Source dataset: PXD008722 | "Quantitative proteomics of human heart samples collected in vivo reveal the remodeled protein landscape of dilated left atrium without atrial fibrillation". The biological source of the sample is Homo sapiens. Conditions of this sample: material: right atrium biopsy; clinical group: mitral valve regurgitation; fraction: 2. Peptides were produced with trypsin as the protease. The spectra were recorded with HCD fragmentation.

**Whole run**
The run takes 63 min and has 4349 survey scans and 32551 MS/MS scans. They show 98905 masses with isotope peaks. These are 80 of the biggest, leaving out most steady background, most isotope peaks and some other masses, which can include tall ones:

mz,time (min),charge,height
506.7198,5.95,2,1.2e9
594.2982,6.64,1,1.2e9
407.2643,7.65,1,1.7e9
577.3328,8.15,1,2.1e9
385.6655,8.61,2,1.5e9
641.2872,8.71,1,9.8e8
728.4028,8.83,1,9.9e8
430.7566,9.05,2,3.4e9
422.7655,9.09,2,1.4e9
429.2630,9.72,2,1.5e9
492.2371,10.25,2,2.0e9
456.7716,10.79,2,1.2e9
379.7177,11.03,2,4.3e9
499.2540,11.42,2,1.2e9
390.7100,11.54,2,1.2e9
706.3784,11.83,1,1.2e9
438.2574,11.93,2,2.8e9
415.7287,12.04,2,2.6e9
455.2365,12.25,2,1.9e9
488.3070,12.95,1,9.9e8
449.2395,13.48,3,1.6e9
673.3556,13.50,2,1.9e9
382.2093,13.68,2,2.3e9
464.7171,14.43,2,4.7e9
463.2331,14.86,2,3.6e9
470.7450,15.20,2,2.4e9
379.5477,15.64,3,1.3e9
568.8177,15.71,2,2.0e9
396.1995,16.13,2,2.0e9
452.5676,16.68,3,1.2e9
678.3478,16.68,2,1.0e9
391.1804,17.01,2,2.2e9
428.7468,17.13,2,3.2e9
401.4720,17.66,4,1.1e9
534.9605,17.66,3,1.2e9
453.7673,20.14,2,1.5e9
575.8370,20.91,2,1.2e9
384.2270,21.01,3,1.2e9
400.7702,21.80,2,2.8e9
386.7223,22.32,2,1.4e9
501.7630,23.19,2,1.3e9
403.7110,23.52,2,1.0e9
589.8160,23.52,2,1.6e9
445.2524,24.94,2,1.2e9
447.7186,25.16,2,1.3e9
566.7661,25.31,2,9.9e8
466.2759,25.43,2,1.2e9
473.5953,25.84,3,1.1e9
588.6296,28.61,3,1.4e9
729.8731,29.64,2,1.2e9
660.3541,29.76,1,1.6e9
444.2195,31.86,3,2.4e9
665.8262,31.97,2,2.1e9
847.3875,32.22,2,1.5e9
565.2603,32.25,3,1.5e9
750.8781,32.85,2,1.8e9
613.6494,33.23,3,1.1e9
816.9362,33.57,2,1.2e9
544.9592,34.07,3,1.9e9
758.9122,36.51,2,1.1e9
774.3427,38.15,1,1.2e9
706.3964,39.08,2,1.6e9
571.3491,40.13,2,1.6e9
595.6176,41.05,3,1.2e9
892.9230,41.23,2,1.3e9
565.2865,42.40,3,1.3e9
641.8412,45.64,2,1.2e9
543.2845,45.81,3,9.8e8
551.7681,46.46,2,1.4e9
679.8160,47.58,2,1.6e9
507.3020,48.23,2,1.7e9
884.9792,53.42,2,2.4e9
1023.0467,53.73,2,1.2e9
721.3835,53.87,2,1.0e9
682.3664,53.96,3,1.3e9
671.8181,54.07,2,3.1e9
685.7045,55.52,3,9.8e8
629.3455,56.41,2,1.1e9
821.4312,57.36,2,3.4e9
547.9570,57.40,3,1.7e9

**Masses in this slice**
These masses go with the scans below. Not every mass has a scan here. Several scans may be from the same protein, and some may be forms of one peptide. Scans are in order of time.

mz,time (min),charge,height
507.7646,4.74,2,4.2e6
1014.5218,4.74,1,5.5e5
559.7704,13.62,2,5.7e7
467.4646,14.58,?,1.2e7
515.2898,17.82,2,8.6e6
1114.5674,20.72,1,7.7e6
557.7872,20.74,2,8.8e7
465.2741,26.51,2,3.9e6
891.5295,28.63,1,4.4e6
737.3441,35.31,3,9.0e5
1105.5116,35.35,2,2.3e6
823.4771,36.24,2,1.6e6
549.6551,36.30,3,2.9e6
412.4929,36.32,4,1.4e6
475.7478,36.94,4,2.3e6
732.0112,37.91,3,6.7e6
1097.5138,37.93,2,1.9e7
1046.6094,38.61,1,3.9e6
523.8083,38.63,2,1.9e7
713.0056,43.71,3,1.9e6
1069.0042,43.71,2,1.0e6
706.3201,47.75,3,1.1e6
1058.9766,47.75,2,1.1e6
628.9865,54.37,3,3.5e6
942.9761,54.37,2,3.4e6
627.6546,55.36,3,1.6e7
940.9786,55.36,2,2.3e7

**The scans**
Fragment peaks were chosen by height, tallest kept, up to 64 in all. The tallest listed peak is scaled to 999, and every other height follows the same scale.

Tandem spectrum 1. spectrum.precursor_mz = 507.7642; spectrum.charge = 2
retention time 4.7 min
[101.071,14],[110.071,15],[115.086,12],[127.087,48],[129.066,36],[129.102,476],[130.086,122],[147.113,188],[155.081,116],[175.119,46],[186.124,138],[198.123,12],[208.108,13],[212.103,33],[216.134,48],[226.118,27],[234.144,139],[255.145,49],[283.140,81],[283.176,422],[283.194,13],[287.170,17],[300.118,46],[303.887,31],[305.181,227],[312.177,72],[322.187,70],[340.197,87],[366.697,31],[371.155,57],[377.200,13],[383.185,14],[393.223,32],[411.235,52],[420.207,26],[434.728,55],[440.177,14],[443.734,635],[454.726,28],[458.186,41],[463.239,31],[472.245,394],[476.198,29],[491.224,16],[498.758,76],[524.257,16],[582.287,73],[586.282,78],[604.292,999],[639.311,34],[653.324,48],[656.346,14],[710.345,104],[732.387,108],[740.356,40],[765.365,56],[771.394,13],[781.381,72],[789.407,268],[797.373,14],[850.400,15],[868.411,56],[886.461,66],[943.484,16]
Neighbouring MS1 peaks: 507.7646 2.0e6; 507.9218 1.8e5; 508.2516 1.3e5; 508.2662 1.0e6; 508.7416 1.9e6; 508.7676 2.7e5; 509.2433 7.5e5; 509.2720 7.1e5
Top hit: AGPGKPSDASK
Est. probability: 99%
Source protein: Titin (TTN, Q8WZ42)
Fragment ions: 101.07 a2 | 127.09 int. GP-CO | 129.07 b2 | 129.10 y1-H2O | 130.09 y1-NH3 | 147.11 y1 | 155.08 int. GP | 186.12 int. GK | 198.12 a3 | 208.11 b3-H2O | 212.10 int. GPG | 216.13 y2-H2O | 226.12 b3 | 234.14 y2 | 255.15 a4 | 283.14 b4 | 283.18 int. PGK | 287.17 y3-H2O | 300.12 int. PSD | 305.18 y3 | 340.20 int. GPGK | 366.70 y7++ | 371.16 int. PSDA | 393.22 b5-H2O | 411.24 b5 | 420.21 y4 | 434.73 y9-H2O++ | 443.73 y9++ | 458.19 int. PSDAS | 463.24 y10-H2O++ | 472.25 y10++ | 498.76 precursor-H2O++ | 582.29 int. PGKPSD | 586.28 y6-H2O | 604.29 y6 | 710.35 b8 | 732.39 y7 | 771.39 y8-H2O | 781.38 b9 | 789.41 y8 | 850.40 b10-H2O | 868.41 b10 | 886.46 y9 | 943.48 y10

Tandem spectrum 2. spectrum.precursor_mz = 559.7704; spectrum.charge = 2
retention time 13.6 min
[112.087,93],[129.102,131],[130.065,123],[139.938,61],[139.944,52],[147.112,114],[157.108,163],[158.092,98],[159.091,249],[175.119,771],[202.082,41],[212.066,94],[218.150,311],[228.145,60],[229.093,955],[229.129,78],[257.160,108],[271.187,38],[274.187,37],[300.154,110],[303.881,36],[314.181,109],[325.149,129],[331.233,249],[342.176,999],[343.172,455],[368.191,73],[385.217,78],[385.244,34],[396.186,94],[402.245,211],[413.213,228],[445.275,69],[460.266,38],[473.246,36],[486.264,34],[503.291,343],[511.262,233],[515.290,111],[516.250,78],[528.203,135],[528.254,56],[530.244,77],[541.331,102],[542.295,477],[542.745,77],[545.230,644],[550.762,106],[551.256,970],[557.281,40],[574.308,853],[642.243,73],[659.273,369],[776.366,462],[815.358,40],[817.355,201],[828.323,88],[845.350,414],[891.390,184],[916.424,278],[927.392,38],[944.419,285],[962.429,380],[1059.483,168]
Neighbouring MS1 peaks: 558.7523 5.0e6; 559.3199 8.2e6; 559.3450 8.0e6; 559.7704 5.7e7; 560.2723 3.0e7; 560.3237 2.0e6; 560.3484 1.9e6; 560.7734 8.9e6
Top hit: RADSDNWVR
Est. probability: 99%
Source protein: Titin (TTN, Q8WZ42)
Fragment ions: 112.09 Imm-R-NH3 | 157.11 y1-H2O | 158.09 y1-NH3 | 159.09 Imm-W | 175.12 y1 | 228.15 b2 | 257.16 y2-NH3 | 274.19 y2 | 343.17 b3 | 460.27 y3 | 528.20 b5-NH3 | 545.23 b5 | 550.76 precursor-H2O++ | 551.26 precursor-NH3++ | 557.28 y4-NH3 | 574.31 y4 | 642.24 b6-NH3 | 659.27 b6 | 776.37 y6 | 817.36 a7 | 828.32 b7-NH3 | 845.35 b7 | 891.39 y7 | 916.42 a8 | 927.39 b8-NH3 | 944.42 b8 | 962.43 y8

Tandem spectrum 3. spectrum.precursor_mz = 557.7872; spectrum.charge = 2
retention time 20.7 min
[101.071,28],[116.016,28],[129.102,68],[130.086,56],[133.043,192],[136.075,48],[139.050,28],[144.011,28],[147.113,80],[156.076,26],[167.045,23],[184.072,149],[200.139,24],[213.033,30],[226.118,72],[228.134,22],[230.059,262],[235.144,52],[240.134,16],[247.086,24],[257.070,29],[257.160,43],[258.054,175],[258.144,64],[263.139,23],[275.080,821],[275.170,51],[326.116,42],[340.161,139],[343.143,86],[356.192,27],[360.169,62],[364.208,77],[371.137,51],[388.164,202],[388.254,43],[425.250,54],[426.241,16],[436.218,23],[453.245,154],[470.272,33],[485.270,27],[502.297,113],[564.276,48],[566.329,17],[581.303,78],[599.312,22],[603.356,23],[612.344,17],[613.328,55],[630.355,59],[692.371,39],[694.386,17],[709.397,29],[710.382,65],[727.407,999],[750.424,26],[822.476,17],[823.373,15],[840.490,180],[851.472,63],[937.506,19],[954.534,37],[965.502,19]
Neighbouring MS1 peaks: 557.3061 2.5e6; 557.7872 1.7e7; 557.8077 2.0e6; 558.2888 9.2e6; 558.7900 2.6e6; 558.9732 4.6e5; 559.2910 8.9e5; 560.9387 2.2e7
Top hit: C(+57.02)NLPQNLQK
Est. probability: 99%
Source protein: Titin (TTN, Q8WZ42)
Fragment ions: 101.07 Imm-Q | 129.10 y1-H2O | 130.09 y1-NH3 | 133.04 a1 | 147.11 y1 | 200.14 int. NL-CO | 226.12 int. PQ | 228.13 int. NL | 247.09 a2 | 257.07 b2-H2O | 257.16 y2-H2O | 258.05 b2-NH3 | 258.14 y2-NH3 | 275.08 b2 | 275.17 y2 | 340.16 int. PQN | 356.19 int. QNL | 360.17 a3 | 364.21 y6++ | 371.14 b3-NH3 | 388.16 b3 | 388.25 y3 | 453.25 int. NLPQ | 485.27 y4-NH3 | 502.30 y4 | 581.30 int. PQNLQ | 613.33 y5-NH3 | 630.36 y5 | 710.38 y6-NH3 | 727.41 y6 | 823.37 b7-NH3 | 840.49 y7 | 937.51 y8-NH3 | 954.53 y8

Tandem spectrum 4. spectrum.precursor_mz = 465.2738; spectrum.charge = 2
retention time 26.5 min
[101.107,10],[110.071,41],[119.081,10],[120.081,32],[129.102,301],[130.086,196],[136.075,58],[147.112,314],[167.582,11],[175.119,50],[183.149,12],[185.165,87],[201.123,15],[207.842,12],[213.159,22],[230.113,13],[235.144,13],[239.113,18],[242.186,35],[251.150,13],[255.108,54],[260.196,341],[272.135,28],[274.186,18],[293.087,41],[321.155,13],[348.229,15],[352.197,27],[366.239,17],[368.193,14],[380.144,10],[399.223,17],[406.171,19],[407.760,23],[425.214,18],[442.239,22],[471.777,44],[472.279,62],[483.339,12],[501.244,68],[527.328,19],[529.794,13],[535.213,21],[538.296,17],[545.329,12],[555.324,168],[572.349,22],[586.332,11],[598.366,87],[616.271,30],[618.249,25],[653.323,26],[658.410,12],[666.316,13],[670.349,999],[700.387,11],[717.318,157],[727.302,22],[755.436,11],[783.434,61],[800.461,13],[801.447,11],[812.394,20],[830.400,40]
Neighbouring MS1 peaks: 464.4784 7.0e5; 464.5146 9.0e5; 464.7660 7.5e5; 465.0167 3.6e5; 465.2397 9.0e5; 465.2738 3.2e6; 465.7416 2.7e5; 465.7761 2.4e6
Top hit: DRIGLDIK
Est. probability: 99%
Source protein: Titin (TTN, Q8WZ42)
Fragment ions: 101.11 Imm-K | 129.10 y1-H2O | 130.09 y1-NH3 | 147.11 y1 | 242.19 y2-H2O | 255.11 b2-NH3 | 260.20 y2 | 272.14 b2 | 368.19 b3-NH3 | 399.22 int. IGLD | 407.76 y7++ | 425.21 b4-NH3 | 442.24 b4 | 527.33 a5 | 538.30 b5-NH3 | 545.33 y5 | 555.32 b5 | 653.32 b6-NH3 | 658.41 y6 | 670.35 b6 | 755.44 a7 | 783.43 b7

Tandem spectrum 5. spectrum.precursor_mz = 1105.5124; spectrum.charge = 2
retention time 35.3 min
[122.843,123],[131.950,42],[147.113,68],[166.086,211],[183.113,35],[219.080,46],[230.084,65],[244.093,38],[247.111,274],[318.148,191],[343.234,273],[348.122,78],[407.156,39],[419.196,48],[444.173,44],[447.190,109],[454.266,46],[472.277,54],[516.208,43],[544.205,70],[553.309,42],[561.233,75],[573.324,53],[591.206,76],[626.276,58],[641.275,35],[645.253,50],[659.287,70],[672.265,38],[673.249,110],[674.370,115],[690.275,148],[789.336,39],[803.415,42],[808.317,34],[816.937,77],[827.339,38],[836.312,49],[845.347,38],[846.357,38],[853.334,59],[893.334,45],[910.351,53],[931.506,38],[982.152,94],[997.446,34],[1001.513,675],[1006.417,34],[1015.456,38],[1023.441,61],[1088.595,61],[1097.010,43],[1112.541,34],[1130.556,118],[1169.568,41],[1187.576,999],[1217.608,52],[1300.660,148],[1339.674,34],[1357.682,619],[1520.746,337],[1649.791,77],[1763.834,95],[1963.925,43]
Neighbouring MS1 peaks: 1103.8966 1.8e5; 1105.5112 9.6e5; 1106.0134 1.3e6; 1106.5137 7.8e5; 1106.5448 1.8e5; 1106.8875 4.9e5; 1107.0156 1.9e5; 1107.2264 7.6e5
Top hit: VM(+15.99)AENEYGIGEPTETTEPVK
Est. probability: 99%
Source protein: Titin (TTN, Q8WZ42)
Fragment ions: 147.11 y1 | 183.11 b2-CH4SO | 219.08 int. M(+15.99)A | 244.09 int. EN | 247.11 b2 | 318.15 b3 | 343.23 y3 | 348.12 int. M(+15.99)AE | 407.16 int. NEY | 419.20 a4 | 444.17 int. AENE | 447.19 b4 | 454.27 y4-H2O | 472.28 y4 | 544.21 b5-NH3 | 561.23 b5 | 573.32 y5 | 626.28 b6-CH4SO | 659.29 int. PTETTE | 672.27 b6-H2O | 673.25 b6-NH3 | 674.37 y6 | 690.28 b6 | 789.34 b7-CH4SO | 803.42 y7 | 836.31 b7-NH3 | 846.36 b8-CH4SO | 853.33 b7 | 893.33 b8-NH3 | 1001.51 y9 | 1006.42 b9-NH3 | 1023.44 b9 | 1112.54 y10-H2O | 1130.56 y10 | 1169.57 y11-H2O | 1187.58 y11 | 1300.66 y12 | 1339.67 y13-H2O | 1357.68 y13 | 1520.75 y14 | 1649.79 y15 | 1763.83 y16 | 1963.93 y18

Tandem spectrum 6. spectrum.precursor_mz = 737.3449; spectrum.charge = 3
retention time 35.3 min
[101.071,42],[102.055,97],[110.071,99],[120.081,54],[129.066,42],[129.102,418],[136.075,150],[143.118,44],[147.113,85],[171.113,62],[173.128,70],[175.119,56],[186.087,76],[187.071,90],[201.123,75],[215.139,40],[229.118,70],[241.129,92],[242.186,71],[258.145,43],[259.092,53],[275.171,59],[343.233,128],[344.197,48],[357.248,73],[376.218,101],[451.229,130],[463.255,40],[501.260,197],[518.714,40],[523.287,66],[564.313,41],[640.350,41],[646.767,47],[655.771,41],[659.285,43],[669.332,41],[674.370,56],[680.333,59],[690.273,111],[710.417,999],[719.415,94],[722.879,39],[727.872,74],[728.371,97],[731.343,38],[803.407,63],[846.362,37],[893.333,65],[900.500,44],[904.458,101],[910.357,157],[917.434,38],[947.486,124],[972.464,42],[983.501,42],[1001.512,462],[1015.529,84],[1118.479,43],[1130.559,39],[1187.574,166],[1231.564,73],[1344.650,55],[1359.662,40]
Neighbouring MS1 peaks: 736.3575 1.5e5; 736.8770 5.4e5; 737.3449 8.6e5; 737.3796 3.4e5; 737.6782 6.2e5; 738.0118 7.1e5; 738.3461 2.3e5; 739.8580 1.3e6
The same neutral mass as scan 5, in a different charge state and at about the same time. Recurring here: scan 5's b6, y1, y3, y6, y7, y9, y10 and y11.
Top hit: VM(+15.99)AENEYGIGEPTETTEPVK
Est. probability: 98%
Source protein: Titin (TTN, Q8WZ42)
Fragment ions: 102.06 Imm-E | 129.10 y1-H2O | 136.08 Imm-Y | 147.11 y1 | 343.23 y3 | 501.26 y9++ | 659.29 int. PTETTE | 674.37 y6 | 690.27 b6 | 731.34 precursor-H2O+++ | 803.41 y7 | 846.36 b8-CH4SO | 893.33 b8-NH3 | 904.46 y8 | 910.36 b8 | 983.50 y9-H2O | 1001.51 y9 | 1130.56 y10 | 1187.57 y11

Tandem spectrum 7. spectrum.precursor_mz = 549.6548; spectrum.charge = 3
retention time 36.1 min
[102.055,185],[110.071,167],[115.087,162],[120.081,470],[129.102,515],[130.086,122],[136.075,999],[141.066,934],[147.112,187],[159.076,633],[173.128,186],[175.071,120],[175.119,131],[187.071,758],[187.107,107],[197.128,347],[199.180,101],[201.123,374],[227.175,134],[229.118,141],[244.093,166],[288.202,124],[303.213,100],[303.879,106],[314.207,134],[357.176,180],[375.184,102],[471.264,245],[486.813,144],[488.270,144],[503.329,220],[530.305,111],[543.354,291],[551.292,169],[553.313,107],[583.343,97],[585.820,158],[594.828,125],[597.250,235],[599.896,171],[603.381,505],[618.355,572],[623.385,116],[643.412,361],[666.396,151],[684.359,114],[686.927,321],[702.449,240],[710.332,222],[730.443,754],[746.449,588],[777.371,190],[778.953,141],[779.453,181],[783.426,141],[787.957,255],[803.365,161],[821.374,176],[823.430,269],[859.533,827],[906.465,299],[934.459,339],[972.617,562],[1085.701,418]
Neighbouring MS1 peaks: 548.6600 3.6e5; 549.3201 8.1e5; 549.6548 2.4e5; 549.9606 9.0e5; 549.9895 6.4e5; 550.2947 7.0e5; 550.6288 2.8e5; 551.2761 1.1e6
Top hit: ADSSSILIIKDVTRK via the M+1 peak
Est. probability: 99%
Source protein: Titin (TTN, Q8WZ42)
Fragment ions: 129.10 y1-H2O | 130.09 y1-NH3 | 147.11 y1 | 159.08 a2 | 173.13 int. SI-CO | 175.07 int. SS | 187.07 b2 | 199.18 int. IL-CO | 201.12 int. SI | 227.18 int. IL | 303.21 y2 | 314.21 int. SIL | 375.18 int. SSSI | 486.81 y8++ | 503.33 y4 | 543.35 y9++ | 599.90 y10++ | 618.36 y5 | 643.41 y11++ | 686.93 y12++ | 730.44 y13++ | 746.45 y6 | 778.95 y14-H2O++ | 779.45 y14-H2O++ M+1 | 787.96 y14++ | 859.53 y7 | 972.62 y8 | 1085.70 y9

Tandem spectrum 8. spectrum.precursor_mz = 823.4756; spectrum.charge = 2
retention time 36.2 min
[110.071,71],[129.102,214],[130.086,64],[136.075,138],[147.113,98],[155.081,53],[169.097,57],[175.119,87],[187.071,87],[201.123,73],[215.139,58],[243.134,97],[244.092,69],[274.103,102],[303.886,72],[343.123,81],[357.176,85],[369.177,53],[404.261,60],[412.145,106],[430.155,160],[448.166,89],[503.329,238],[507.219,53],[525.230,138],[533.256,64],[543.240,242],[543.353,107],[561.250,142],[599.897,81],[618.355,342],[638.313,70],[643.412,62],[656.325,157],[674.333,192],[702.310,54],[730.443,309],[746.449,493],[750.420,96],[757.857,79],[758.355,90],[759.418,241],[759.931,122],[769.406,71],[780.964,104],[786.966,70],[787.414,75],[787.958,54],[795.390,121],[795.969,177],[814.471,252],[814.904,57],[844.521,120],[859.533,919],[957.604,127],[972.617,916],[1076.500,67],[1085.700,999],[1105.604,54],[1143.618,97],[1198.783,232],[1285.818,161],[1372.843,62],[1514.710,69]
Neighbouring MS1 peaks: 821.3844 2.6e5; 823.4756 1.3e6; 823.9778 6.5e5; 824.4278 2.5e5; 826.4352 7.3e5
Top hit: ADSSSILIIKDVTRK
Est. probability: 99%
Source protein: Titin (TTN, Q8WZ42)
Fragment ions: 129.10 y1-H2O | 130.09 y1-NH3 | 147.11 y1 | 187.07 b2 | 201.12 int. SI | 274.10 b3 | 343.12 b4-H2O | 404.26 y3 | 430.16 b5-H2O | 448.17 b5 | 503.33 y4 | 533.26 a6 | 543.24 b6-H2O | 543.35 y9++ | 561.25 b6 | 599.90 y10++ | 618.36 y5 | 643.41 y11++ | 656.33 b7-H2O | 674.33 b7 | 730.44 y13++ | 746.45 y6 | 750.42 b14++ | 759.42 a8 | 769.41 b8-H2O | 787.41 b8 | 787.96 y14++ | 814.47 precursor-H2O++ | 859.53 y7 | 972.62 y8 | 1085.70 y9 | 1143.62 b11 | 1198.78 y10 | 1285.82 y11 | 1372.84 y12

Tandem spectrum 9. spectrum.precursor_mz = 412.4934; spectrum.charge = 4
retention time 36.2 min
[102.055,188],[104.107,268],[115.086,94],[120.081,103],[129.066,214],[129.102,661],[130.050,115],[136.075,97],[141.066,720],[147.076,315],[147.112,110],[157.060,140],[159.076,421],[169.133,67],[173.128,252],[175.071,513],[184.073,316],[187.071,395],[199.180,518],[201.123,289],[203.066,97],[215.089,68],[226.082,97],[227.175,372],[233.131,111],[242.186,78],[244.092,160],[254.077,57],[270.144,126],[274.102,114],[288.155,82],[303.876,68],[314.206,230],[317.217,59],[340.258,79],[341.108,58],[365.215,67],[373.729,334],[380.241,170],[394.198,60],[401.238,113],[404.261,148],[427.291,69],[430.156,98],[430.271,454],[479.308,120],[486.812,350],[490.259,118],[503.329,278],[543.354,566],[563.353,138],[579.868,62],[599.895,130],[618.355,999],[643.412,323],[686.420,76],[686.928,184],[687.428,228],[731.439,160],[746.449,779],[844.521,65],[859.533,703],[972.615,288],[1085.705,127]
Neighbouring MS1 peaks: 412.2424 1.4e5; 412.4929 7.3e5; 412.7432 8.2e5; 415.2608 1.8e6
Top hit: ADSSSILIIKDVTRK via the M+1 peak
Est. probability: 99%
Source protein: Titin (TTN, Q8WZ42)
Fragment ions: 129.10 y1-H2O | 147.08 int. SS-CO | 147.11 y1 | 157.06 int. SS-H2O | 159.08 a2 | 173.13 int. SI-CO | 175.07 int. SS | 187.07 b2 | 199.18 int. IL-CO | 201.12 int. SI | 203.07 int. DS | 227.18 int. IL | 242.19 int. IK | 270.14 int. SSI-H2O | 274.10 b3 | 288.16 int. SSI | 314.21 int. SIL | 340.26 int. ILI | 365.22 y6-NH3++ | 373.73 y6++ | 401.24 int. SSIL | 404.26 y3 | 427.29 int. SILI | 430.16 b5-H2O | 430.27 y7++ | 486.81 y8++ | 503.33 y4 | 543.35 y9++ | 599.90 y10++ | 618.36 y5 | 643.41 y11++ | 686.93 y12++ | 687.43 y12++ M+1 | 746.45 y6 | 859.53 y7 | 972.62 y8 | 1085.71 y9

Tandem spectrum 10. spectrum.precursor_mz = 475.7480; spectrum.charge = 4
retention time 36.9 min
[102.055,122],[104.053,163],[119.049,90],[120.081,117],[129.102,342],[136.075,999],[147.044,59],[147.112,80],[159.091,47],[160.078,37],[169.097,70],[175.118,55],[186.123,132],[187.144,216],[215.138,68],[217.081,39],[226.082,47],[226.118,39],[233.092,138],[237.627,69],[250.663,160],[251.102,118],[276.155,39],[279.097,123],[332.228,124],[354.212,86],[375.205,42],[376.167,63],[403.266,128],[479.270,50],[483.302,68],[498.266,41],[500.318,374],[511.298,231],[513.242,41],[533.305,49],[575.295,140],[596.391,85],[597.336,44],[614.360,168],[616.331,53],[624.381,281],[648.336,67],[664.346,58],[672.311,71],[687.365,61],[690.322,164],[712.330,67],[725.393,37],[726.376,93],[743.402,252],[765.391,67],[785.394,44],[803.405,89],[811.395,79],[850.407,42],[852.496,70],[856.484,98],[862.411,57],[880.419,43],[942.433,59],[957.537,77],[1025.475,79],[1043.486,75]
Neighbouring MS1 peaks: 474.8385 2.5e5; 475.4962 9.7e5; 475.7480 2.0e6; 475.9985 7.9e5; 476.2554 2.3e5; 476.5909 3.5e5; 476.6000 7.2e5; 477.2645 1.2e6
Top hit: YDTGKFVMTIENPAGKK via the M+1 peak
Est. probability: 99%
Source protein: Titin (TTN, Q8WZ42)
Fragment ions: 102.06 Imm-E | 104.05 Imm-M | 120.08 Imm-F | 129.10 y1-H2O | 136.08 Imm-Y | 147.11 y1 | 169.10 int. PA | 186.12 int. GK | 187.14 int. TI-CO | 215.14 int. TI | 217.08 int. DT | 226.12 int. PAG | 250.66 y5++ | 251.10 a2 | 279.10 b2 | 332.23 y3 | 354.21 int. PAGK | 403.27 y4 | 479.27 y9++ | 500.32 y5 | 513.24 b9-H2O++ | 597.34 y6-NH3 | 614.36 y6 | 712.33 b6 | 725.39 y7-H2O | 726.38 y7-NH3 | 743.40 y7 | 811.40 b7 | 856.48 y8 | 942.43 b8 | 957.54 y9 | 1025.48 b9-H2O | 1043.49 b9

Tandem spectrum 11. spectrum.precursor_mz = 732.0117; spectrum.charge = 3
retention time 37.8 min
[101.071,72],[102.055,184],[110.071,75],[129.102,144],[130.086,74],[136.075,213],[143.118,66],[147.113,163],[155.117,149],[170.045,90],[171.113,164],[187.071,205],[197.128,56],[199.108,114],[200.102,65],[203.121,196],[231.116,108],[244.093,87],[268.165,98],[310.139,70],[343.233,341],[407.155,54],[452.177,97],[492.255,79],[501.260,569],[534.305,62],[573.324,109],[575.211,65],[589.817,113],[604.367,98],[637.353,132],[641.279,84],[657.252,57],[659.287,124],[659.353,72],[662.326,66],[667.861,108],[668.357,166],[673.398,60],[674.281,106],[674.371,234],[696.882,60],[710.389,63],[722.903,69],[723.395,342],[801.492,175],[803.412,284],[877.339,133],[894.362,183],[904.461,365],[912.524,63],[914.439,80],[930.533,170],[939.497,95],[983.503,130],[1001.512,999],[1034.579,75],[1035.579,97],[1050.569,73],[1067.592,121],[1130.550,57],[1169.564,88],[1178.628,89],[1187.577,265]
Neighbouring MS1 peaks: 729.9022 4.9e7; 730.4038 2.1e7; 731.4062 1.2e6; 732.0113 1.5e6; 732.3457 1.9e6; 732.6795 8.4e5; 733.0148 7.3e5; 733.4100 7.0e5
Compared with scan 5, this peptide measures about 16.00 Da lighter. Shared peaks include scan 5's y1, y3, y5, y6, y7, y9, y10 and y11. Shifted by that mass: scan 5's b2 to 231.12, b6 to 674.28.
Top hit: VMAENEYGIGEPTETTEPVK
Est. probability: 99%
Source protein: Titin (TTN, Q8WZ42)
Fragment ions: 102.06 Imm-E | 129.10 y1-H2O | 130.09 y1-NH3 | 136.08 Imm-Y | 143.12 int. GI-CO | 147.11 y1 | 171.11 int. GI | 187.07 int. GE | 197.13 int. PV | 199.11 int. PT | 203.12 a2 | 231.12 b2 | 244.09 int. EN | 343.23 y3 | 407.16 int. NEY | 492.26 y9-H2O++ | 501.26 y9++ | 573.32 y5 | 657.25 b6-NH3 | 659.29 int. PTETTE | 674.28 b6 | 674.37 y6 | 803.41 y7 | 877.34 b8-NH3 | 894.36 b8 | 904.46 y8 | 983.50 y9-H2O | 1001.51 y9 | 1130.55 y10 | 1169.56 y11-H2O | 1187.58 y11

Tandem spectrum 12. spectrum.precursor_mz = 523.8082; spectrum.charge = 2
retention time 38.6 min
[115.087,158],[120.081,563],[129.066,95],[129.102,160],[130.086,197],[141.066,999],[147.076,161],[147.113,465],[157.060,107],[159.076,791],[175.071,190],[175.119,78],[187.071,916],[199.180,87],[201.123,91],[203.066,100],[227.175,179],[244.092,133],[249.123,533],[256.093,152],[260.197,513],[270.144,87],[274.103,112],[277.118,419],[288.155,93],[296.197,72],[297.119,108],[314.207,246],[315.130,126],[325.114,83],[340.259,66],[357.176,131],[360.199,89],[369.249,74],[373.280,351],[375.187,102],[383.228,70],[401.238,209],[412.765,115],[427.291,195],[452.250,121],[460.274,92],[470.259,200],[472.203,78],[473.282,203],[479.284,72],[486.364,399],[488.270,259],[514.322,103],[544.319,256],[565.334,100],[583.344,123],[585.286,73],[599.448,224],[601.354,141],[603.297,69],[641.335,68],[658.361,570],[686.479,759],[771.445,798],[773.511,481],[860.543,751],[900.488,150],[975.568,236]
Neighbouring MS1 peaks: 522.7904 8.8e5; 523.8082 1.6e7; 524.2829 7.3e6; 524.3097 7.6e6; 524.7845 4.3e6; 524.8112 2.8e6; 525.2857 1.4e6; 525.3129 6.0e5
Against scan 8, the neutral mass is about 599.33 Da lighter. Recurring here: that scan's b2, b3 and y1. Shifted by that mass: that scan's y7 to 260.20 (y2 here), y8 to 373.28 (y3 here), y9 to 486.36 (y4 here), y10 to 599.45 (y5 here), y11 to 686.48 (y6 here).
Top hit: ADSSSILIIK
Est. probability: 99%
Source protein: Titin (TTN, Q8WZ42)
Fragment ions: 129.10 y1-H2O | 130.09 y1-NH3 | 147.08 int. SS-CO | 147.11 y1 | 157.06 int. SS-H2O | 159.08 a2 | 175.07 int. SS | 187.07 b2 | 199.18 int. IL-CO | 201.12 int. SI | 203.07 int. DS | 227.18 int. IL | 256.09 b3-H2O | 260.20 y2 | 270.14 int. SSI-H2O | 274.10 b3 | 288.16 int. SSI | 296.20 int. SIL-H2O | 314.21 int. SIL | 340.26 int. ILI | 373.28 y3 | 375.19 int. SSSI | 401.24 int. SSIL | 427.29 int. SILI | 479.28 y9-H2O++ | 486.36 y4 | 599.45 y5 | 686.48 y6 | 773.51 y7 | 860.54 y8 | 975.57 y9

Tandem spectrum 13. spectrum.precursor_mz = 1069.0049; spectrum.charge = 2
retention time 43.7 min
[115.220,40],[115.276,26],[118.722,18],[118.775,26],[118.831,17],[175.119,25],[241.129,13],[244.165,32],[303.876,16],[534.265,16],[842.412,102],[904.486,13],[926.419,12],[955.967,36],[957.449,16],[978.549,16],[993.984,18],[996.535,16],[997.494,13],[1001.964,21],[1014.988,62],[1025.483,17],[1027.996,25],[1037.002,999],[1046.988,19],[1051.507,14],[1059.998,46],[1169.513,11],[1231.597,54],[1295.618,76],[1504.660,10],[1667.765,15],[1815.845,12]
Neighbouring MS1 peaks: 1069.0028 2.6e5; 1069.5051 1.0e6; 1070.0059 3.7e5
Top hit: TRFEVTGLM(+15.99)EDTQYQFR
Est. probability: 99%
Source protein: Titin (TTN, Q8WZ42)
Fragment ions: 175.12 y1 | 241.13 b2-NH3 | 534.27 b4 | 842.41 y6 | 904.49 b8 | 957.45 y7 | 1037.00 precursor-CH4SO++ | 1051.51 b9 | 1060.00 precursor-H2O++ | 1169.51 y9-CH4SO | 1231.60 b11-CH4SO | 1295.62 b11 | 1504.66 y12 | 1815.85 b15

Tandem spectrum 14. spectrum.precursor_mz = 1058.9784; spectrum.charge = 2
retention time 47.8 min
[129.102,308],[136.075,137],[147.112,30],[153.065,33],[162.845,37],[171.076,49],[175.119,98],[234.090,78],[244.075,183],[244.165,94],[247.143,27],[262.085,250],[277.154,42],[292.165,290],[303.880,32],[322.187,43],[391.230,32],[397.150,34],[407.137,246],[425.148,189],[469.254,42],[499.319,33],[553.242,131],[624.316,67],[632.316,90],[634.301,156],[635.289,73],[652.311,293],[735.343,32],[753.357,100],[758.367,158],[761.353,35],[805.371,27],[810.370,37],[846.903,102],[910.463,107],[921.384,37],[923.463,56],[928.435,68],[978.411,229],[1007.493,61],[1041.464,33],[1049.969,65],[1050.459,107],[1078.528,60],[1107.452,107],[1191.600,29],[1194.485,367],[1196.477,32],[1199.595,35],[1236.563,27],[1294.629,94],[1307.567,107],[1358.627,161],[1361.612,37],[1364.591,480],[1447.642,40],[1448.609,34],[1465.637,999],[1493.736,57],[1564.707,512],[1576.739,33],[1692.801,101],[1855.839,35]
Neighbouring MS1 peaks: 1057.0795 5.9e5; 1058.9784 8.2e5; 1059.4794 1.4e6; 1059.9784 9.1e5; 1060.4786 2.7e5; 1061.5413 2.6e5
Top hit: C(+57.02)TYKVTGLSEGC(+57.02)EYFFR
Est. probability: 99%
Source protein: Titin (TTN, Q8WZ42)
Fragment ions: 136.08 Imm-Y | 175.12 y1 | 234.09 a2 | 244.08 b2-H2O | 262.09 b2 | 292.17 int. YK | 322.19 y2 | 391.23 int. YKV | 397.15 a3 | 407.14 b3-H2O | 425.15 b3 | 469.25 y3 | 553.24 b4 | 624.32 a5 | 632.32 y4 | 634.30 b5-H2O | 635.29 b5-NH3 | 652.31 b5 | 735.34 b6-H2O | 753.36 b6 | 761.35 y5 | 846.90 y14++ | 921.38 y6 | 923.46 b8 | 928.44 y15++ | 978.41 y7 | 1049.97 precursor-H2O++ | 1050.46 precursor-NH3++ | 1107.45 y8 | 1194.49 y9 | 1307.57 y10 | 1364.59 y11 | 1448.61 y12-NH3 | 1465.64 y12 | 1564.71 y13 | 1692.80 y14

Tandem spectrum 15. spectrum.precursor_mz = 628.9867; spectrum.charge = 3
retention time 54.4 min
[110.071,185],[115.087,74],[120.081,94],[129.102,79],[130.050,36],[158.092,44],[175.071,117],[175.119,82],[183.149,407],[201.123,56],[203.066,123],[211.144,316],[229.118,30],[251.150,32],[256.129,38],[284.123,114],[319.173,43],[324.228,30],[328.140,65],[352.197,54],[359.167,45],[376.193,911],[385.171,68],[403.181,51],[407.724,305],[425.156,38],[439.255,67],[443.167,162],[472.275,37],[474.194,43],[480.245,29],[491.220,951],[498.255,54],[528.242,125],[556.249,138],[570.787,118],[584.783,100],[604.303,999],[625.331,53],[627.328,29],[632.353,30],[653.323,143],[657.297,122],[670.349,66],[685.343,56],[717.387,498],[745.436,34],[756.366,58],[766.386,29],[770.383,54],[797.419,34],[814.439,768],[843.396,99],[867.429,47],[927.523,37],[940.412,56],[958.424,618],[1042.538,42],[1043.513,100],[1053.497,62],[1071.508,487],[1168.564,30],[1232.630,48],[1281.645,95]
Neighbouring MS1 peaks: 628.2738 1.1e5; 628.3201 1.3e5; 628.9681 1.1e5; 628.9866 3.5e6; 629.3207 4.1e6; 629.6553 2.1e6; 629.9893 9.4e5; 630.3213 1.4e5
Top hit: DSVTLHW(+3.99)DLPLIDGGSR
Est. probability: 90%
Source protein: Titin (TTN, Q8WZ42)
Fragment ions: 110.07 Imm-H | 158.09 y1-NH3 | 175.07 a2 | 175.12 y1 | 183.15 int. LP-CO | 201.12 int. VT | 203.07 b2 | 211.14 int. LP | 229.12 int. DL | 251.15 int. LH | 284.12 b3-H2O | 319.17 y3 | 324.23 int. LPL | 328.14 int. HW(+3.99) | 352.20 int. TLH | 359.17 y4-NH3 | 376.19 y4 | 385.17 b4-H2O | 403.18 b4 | 407.72 y8++ | 439.26 int. DLPL | 443.17 int. HW(+3.99)D | 474.19 y5-NH3 | 491.22 y5 | 498.26 b5-H2O | 556.25 int. LHW(+3.99)D | 584.78 b10++ | 604.30 y6 | 625.33 a6 | 653.32 b6 | 685.34 y12++ | 717.39 y7 | 797.42 y8-NH3 | 814.44 y8 | 843.40 b7 | 927.52 y9 | 940.41 b8-H2O | 958.42 b8 | 1043.51 a9 | 1053.50 b9-H2O | 1071.51 b9 | 1168.56 b10 | 1232.63 y11 | 1281.65 b11

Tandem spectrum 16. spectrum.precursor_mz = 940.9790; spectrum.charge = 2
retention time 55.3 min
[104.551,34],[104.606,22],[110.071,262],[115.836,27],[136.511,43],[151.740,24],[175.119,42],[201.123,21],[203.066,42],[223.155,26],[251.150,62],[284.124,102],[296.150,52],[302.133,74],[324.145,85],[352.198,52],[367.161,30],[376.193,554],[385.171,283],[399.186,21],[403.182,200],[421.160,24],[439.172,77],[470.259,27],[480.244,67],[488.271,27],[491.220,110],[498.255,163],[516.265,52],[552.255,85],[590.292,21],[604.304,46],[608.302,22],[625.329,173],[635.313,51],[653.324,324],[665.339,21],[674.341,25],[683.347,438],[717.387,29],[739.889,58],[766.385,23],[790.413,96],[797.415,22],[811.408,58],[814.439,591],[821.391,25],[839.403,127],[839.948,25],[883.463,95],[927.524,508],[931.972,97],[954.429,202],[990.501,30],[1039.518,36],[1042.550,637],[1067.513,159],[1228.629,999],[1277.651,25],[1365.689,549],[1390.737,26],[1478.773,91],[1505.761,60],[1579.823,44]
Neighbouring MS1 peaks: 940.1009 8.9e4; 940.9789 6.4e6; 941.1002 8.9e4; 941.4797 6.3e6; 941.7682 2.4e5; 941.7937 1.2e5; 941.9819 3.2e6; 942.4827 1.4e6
Compared with scan 15, this peptide measures about 3.99 Da lighter. Recurring here: scan 15's b6, y1, y4, y5, y6, y7, y8 and y9. Shifted by that mass: that scan's b7 to 839.40, b8 to 954.43, b9 to 1067.51, b11 to 1277.65, y11 to 1228.63.
Top hit: DSVTLHWDLPLIDGGSR
Est. probability: 99%
Source protein: Titin (TTN, Q8WZ42)
Fragment ions: 110.07 Imm-H | 175.12 y1 | 201.12 int. VT | 203.07 b2 | 223.16 int. LH-CO | 251.15 int. LH | 284.12 b3-H2O | 296.15 int. HW-CO | 302.13 b3 | 324.15 int. HW | 352.20 int. TLH | 376.19 y4 | 385.17 b4-H2O | 403.18 b4 | 439.17 int. HWD | 488.27 a5 | 491.22 y5 | 498.26 b5-H2O | 516.27 b5 | 552.26 int. LHWD | 604.30 y6 | 625.33 a6 | 635.31 b6-H2O | 653.32 b6 | 674.34 y12-H2O++ | 683.35 y12++ | 717.39 y7 | 739.89 y13++ | 790.41 y14++ | 797.42 y8-NH3 | 811.41 a7 | 814.44 y8 | 821.39 b7-H2O | 839.40 b7 | 839.95 y15++ | 883.46 y16++ | 927.52 y9 | 931.97 precursor-H2O++ | 954.43 b8 | 1039.52 a9 | 1042.55 y10 | 1067.51 b9 | 1228.63 y11 | 1277.65 b11 | 1365.69 y12 | 1390.74 b12 | 1478.77 y13 | 1505.76 b13 | 1579.82 y14

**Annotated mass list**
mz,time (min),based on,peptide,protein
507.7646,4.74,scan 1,AGPGKPSDASK,TTN
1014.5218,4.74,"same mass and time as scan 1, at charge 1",AGPGKPSDASK,TTN
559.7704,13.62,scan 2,RADSDNWVR,TTN
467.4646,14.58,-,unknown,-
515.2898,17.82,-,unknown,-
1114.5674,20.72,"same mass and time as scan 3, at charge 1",C(+57.02)NLPQNLQK,TTN
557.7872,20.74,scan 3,C(+57.02)NLPQNLQK,TTN
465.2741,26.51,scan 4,DRIGLDIK,TTN
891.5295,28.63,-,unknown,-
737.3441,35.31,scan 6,VM(+15.99)AENEYGIGEPTETTEPVK,TTN
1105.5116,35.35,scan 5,VM(+15.99)AENEYGIGEPTETTEPVK,TTN
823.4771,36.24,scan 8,ADSSSILIIKDVTRK,TTN
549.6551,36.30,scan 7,ADSSSILIIKDVTRK via the M+1 peak,TTN
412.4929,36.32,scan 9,ADSSSILIIKDVTRK via the M+1 peak,TTN
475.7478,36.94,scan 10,YDTGKFVMTIENPAGKK via the M+1 peak,TTN
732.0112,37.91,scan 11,VMAENEYGIGEPTETTEPVK,TTN
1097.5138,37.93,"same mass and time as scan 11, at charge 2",VMAENEYGIGEPTETTEPVK,TTN
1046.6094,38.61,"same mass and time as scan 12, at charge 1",ADSSSILIIK,TTN
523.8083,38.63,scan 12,ADSSSILIIK,TTN
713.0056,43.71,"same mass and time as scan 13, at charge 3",TRFEVTGLM(+15.99)EDTQYQFR,TTN
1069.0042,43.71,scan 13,TRFEVTGLM(+15.99)EDTQYQFR,TTN
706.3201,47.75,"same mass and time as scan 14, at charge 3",C(+57.02)TYKVTGLSEGC(+57.02)EYFFR,TTN
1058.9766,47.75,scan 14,C(+57.02)TYKVTGLSEGC(+57.02)EYFFR,TTN
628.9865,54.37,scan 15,DSVTLHW(+3.99)DLPLIDGGSR,TTN
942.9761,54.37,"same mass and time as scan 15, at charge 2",DSVTLHW(+3.99)DLPLIDGGSR,TTN
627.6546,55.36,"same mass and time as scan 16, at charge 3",DSVTLHWDLPLIDGGSR,TTN
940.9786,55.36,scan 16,DSVTLHWDLPLIDGGSR,TTN

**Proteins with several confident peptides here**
- Scans 1, 2, 3, 4, 5, 6, 7, 8, 9, 10, 11, 12, 13, 14, 15 and 16: 11 peptides of Titin (TTN, Q8WZ42). These scans cover residues 19877-19891, 20495-20505, 20556-20590, 20663-20670, 21767-21783, 21809-21825 and 21851-21887 of its 34350 residues.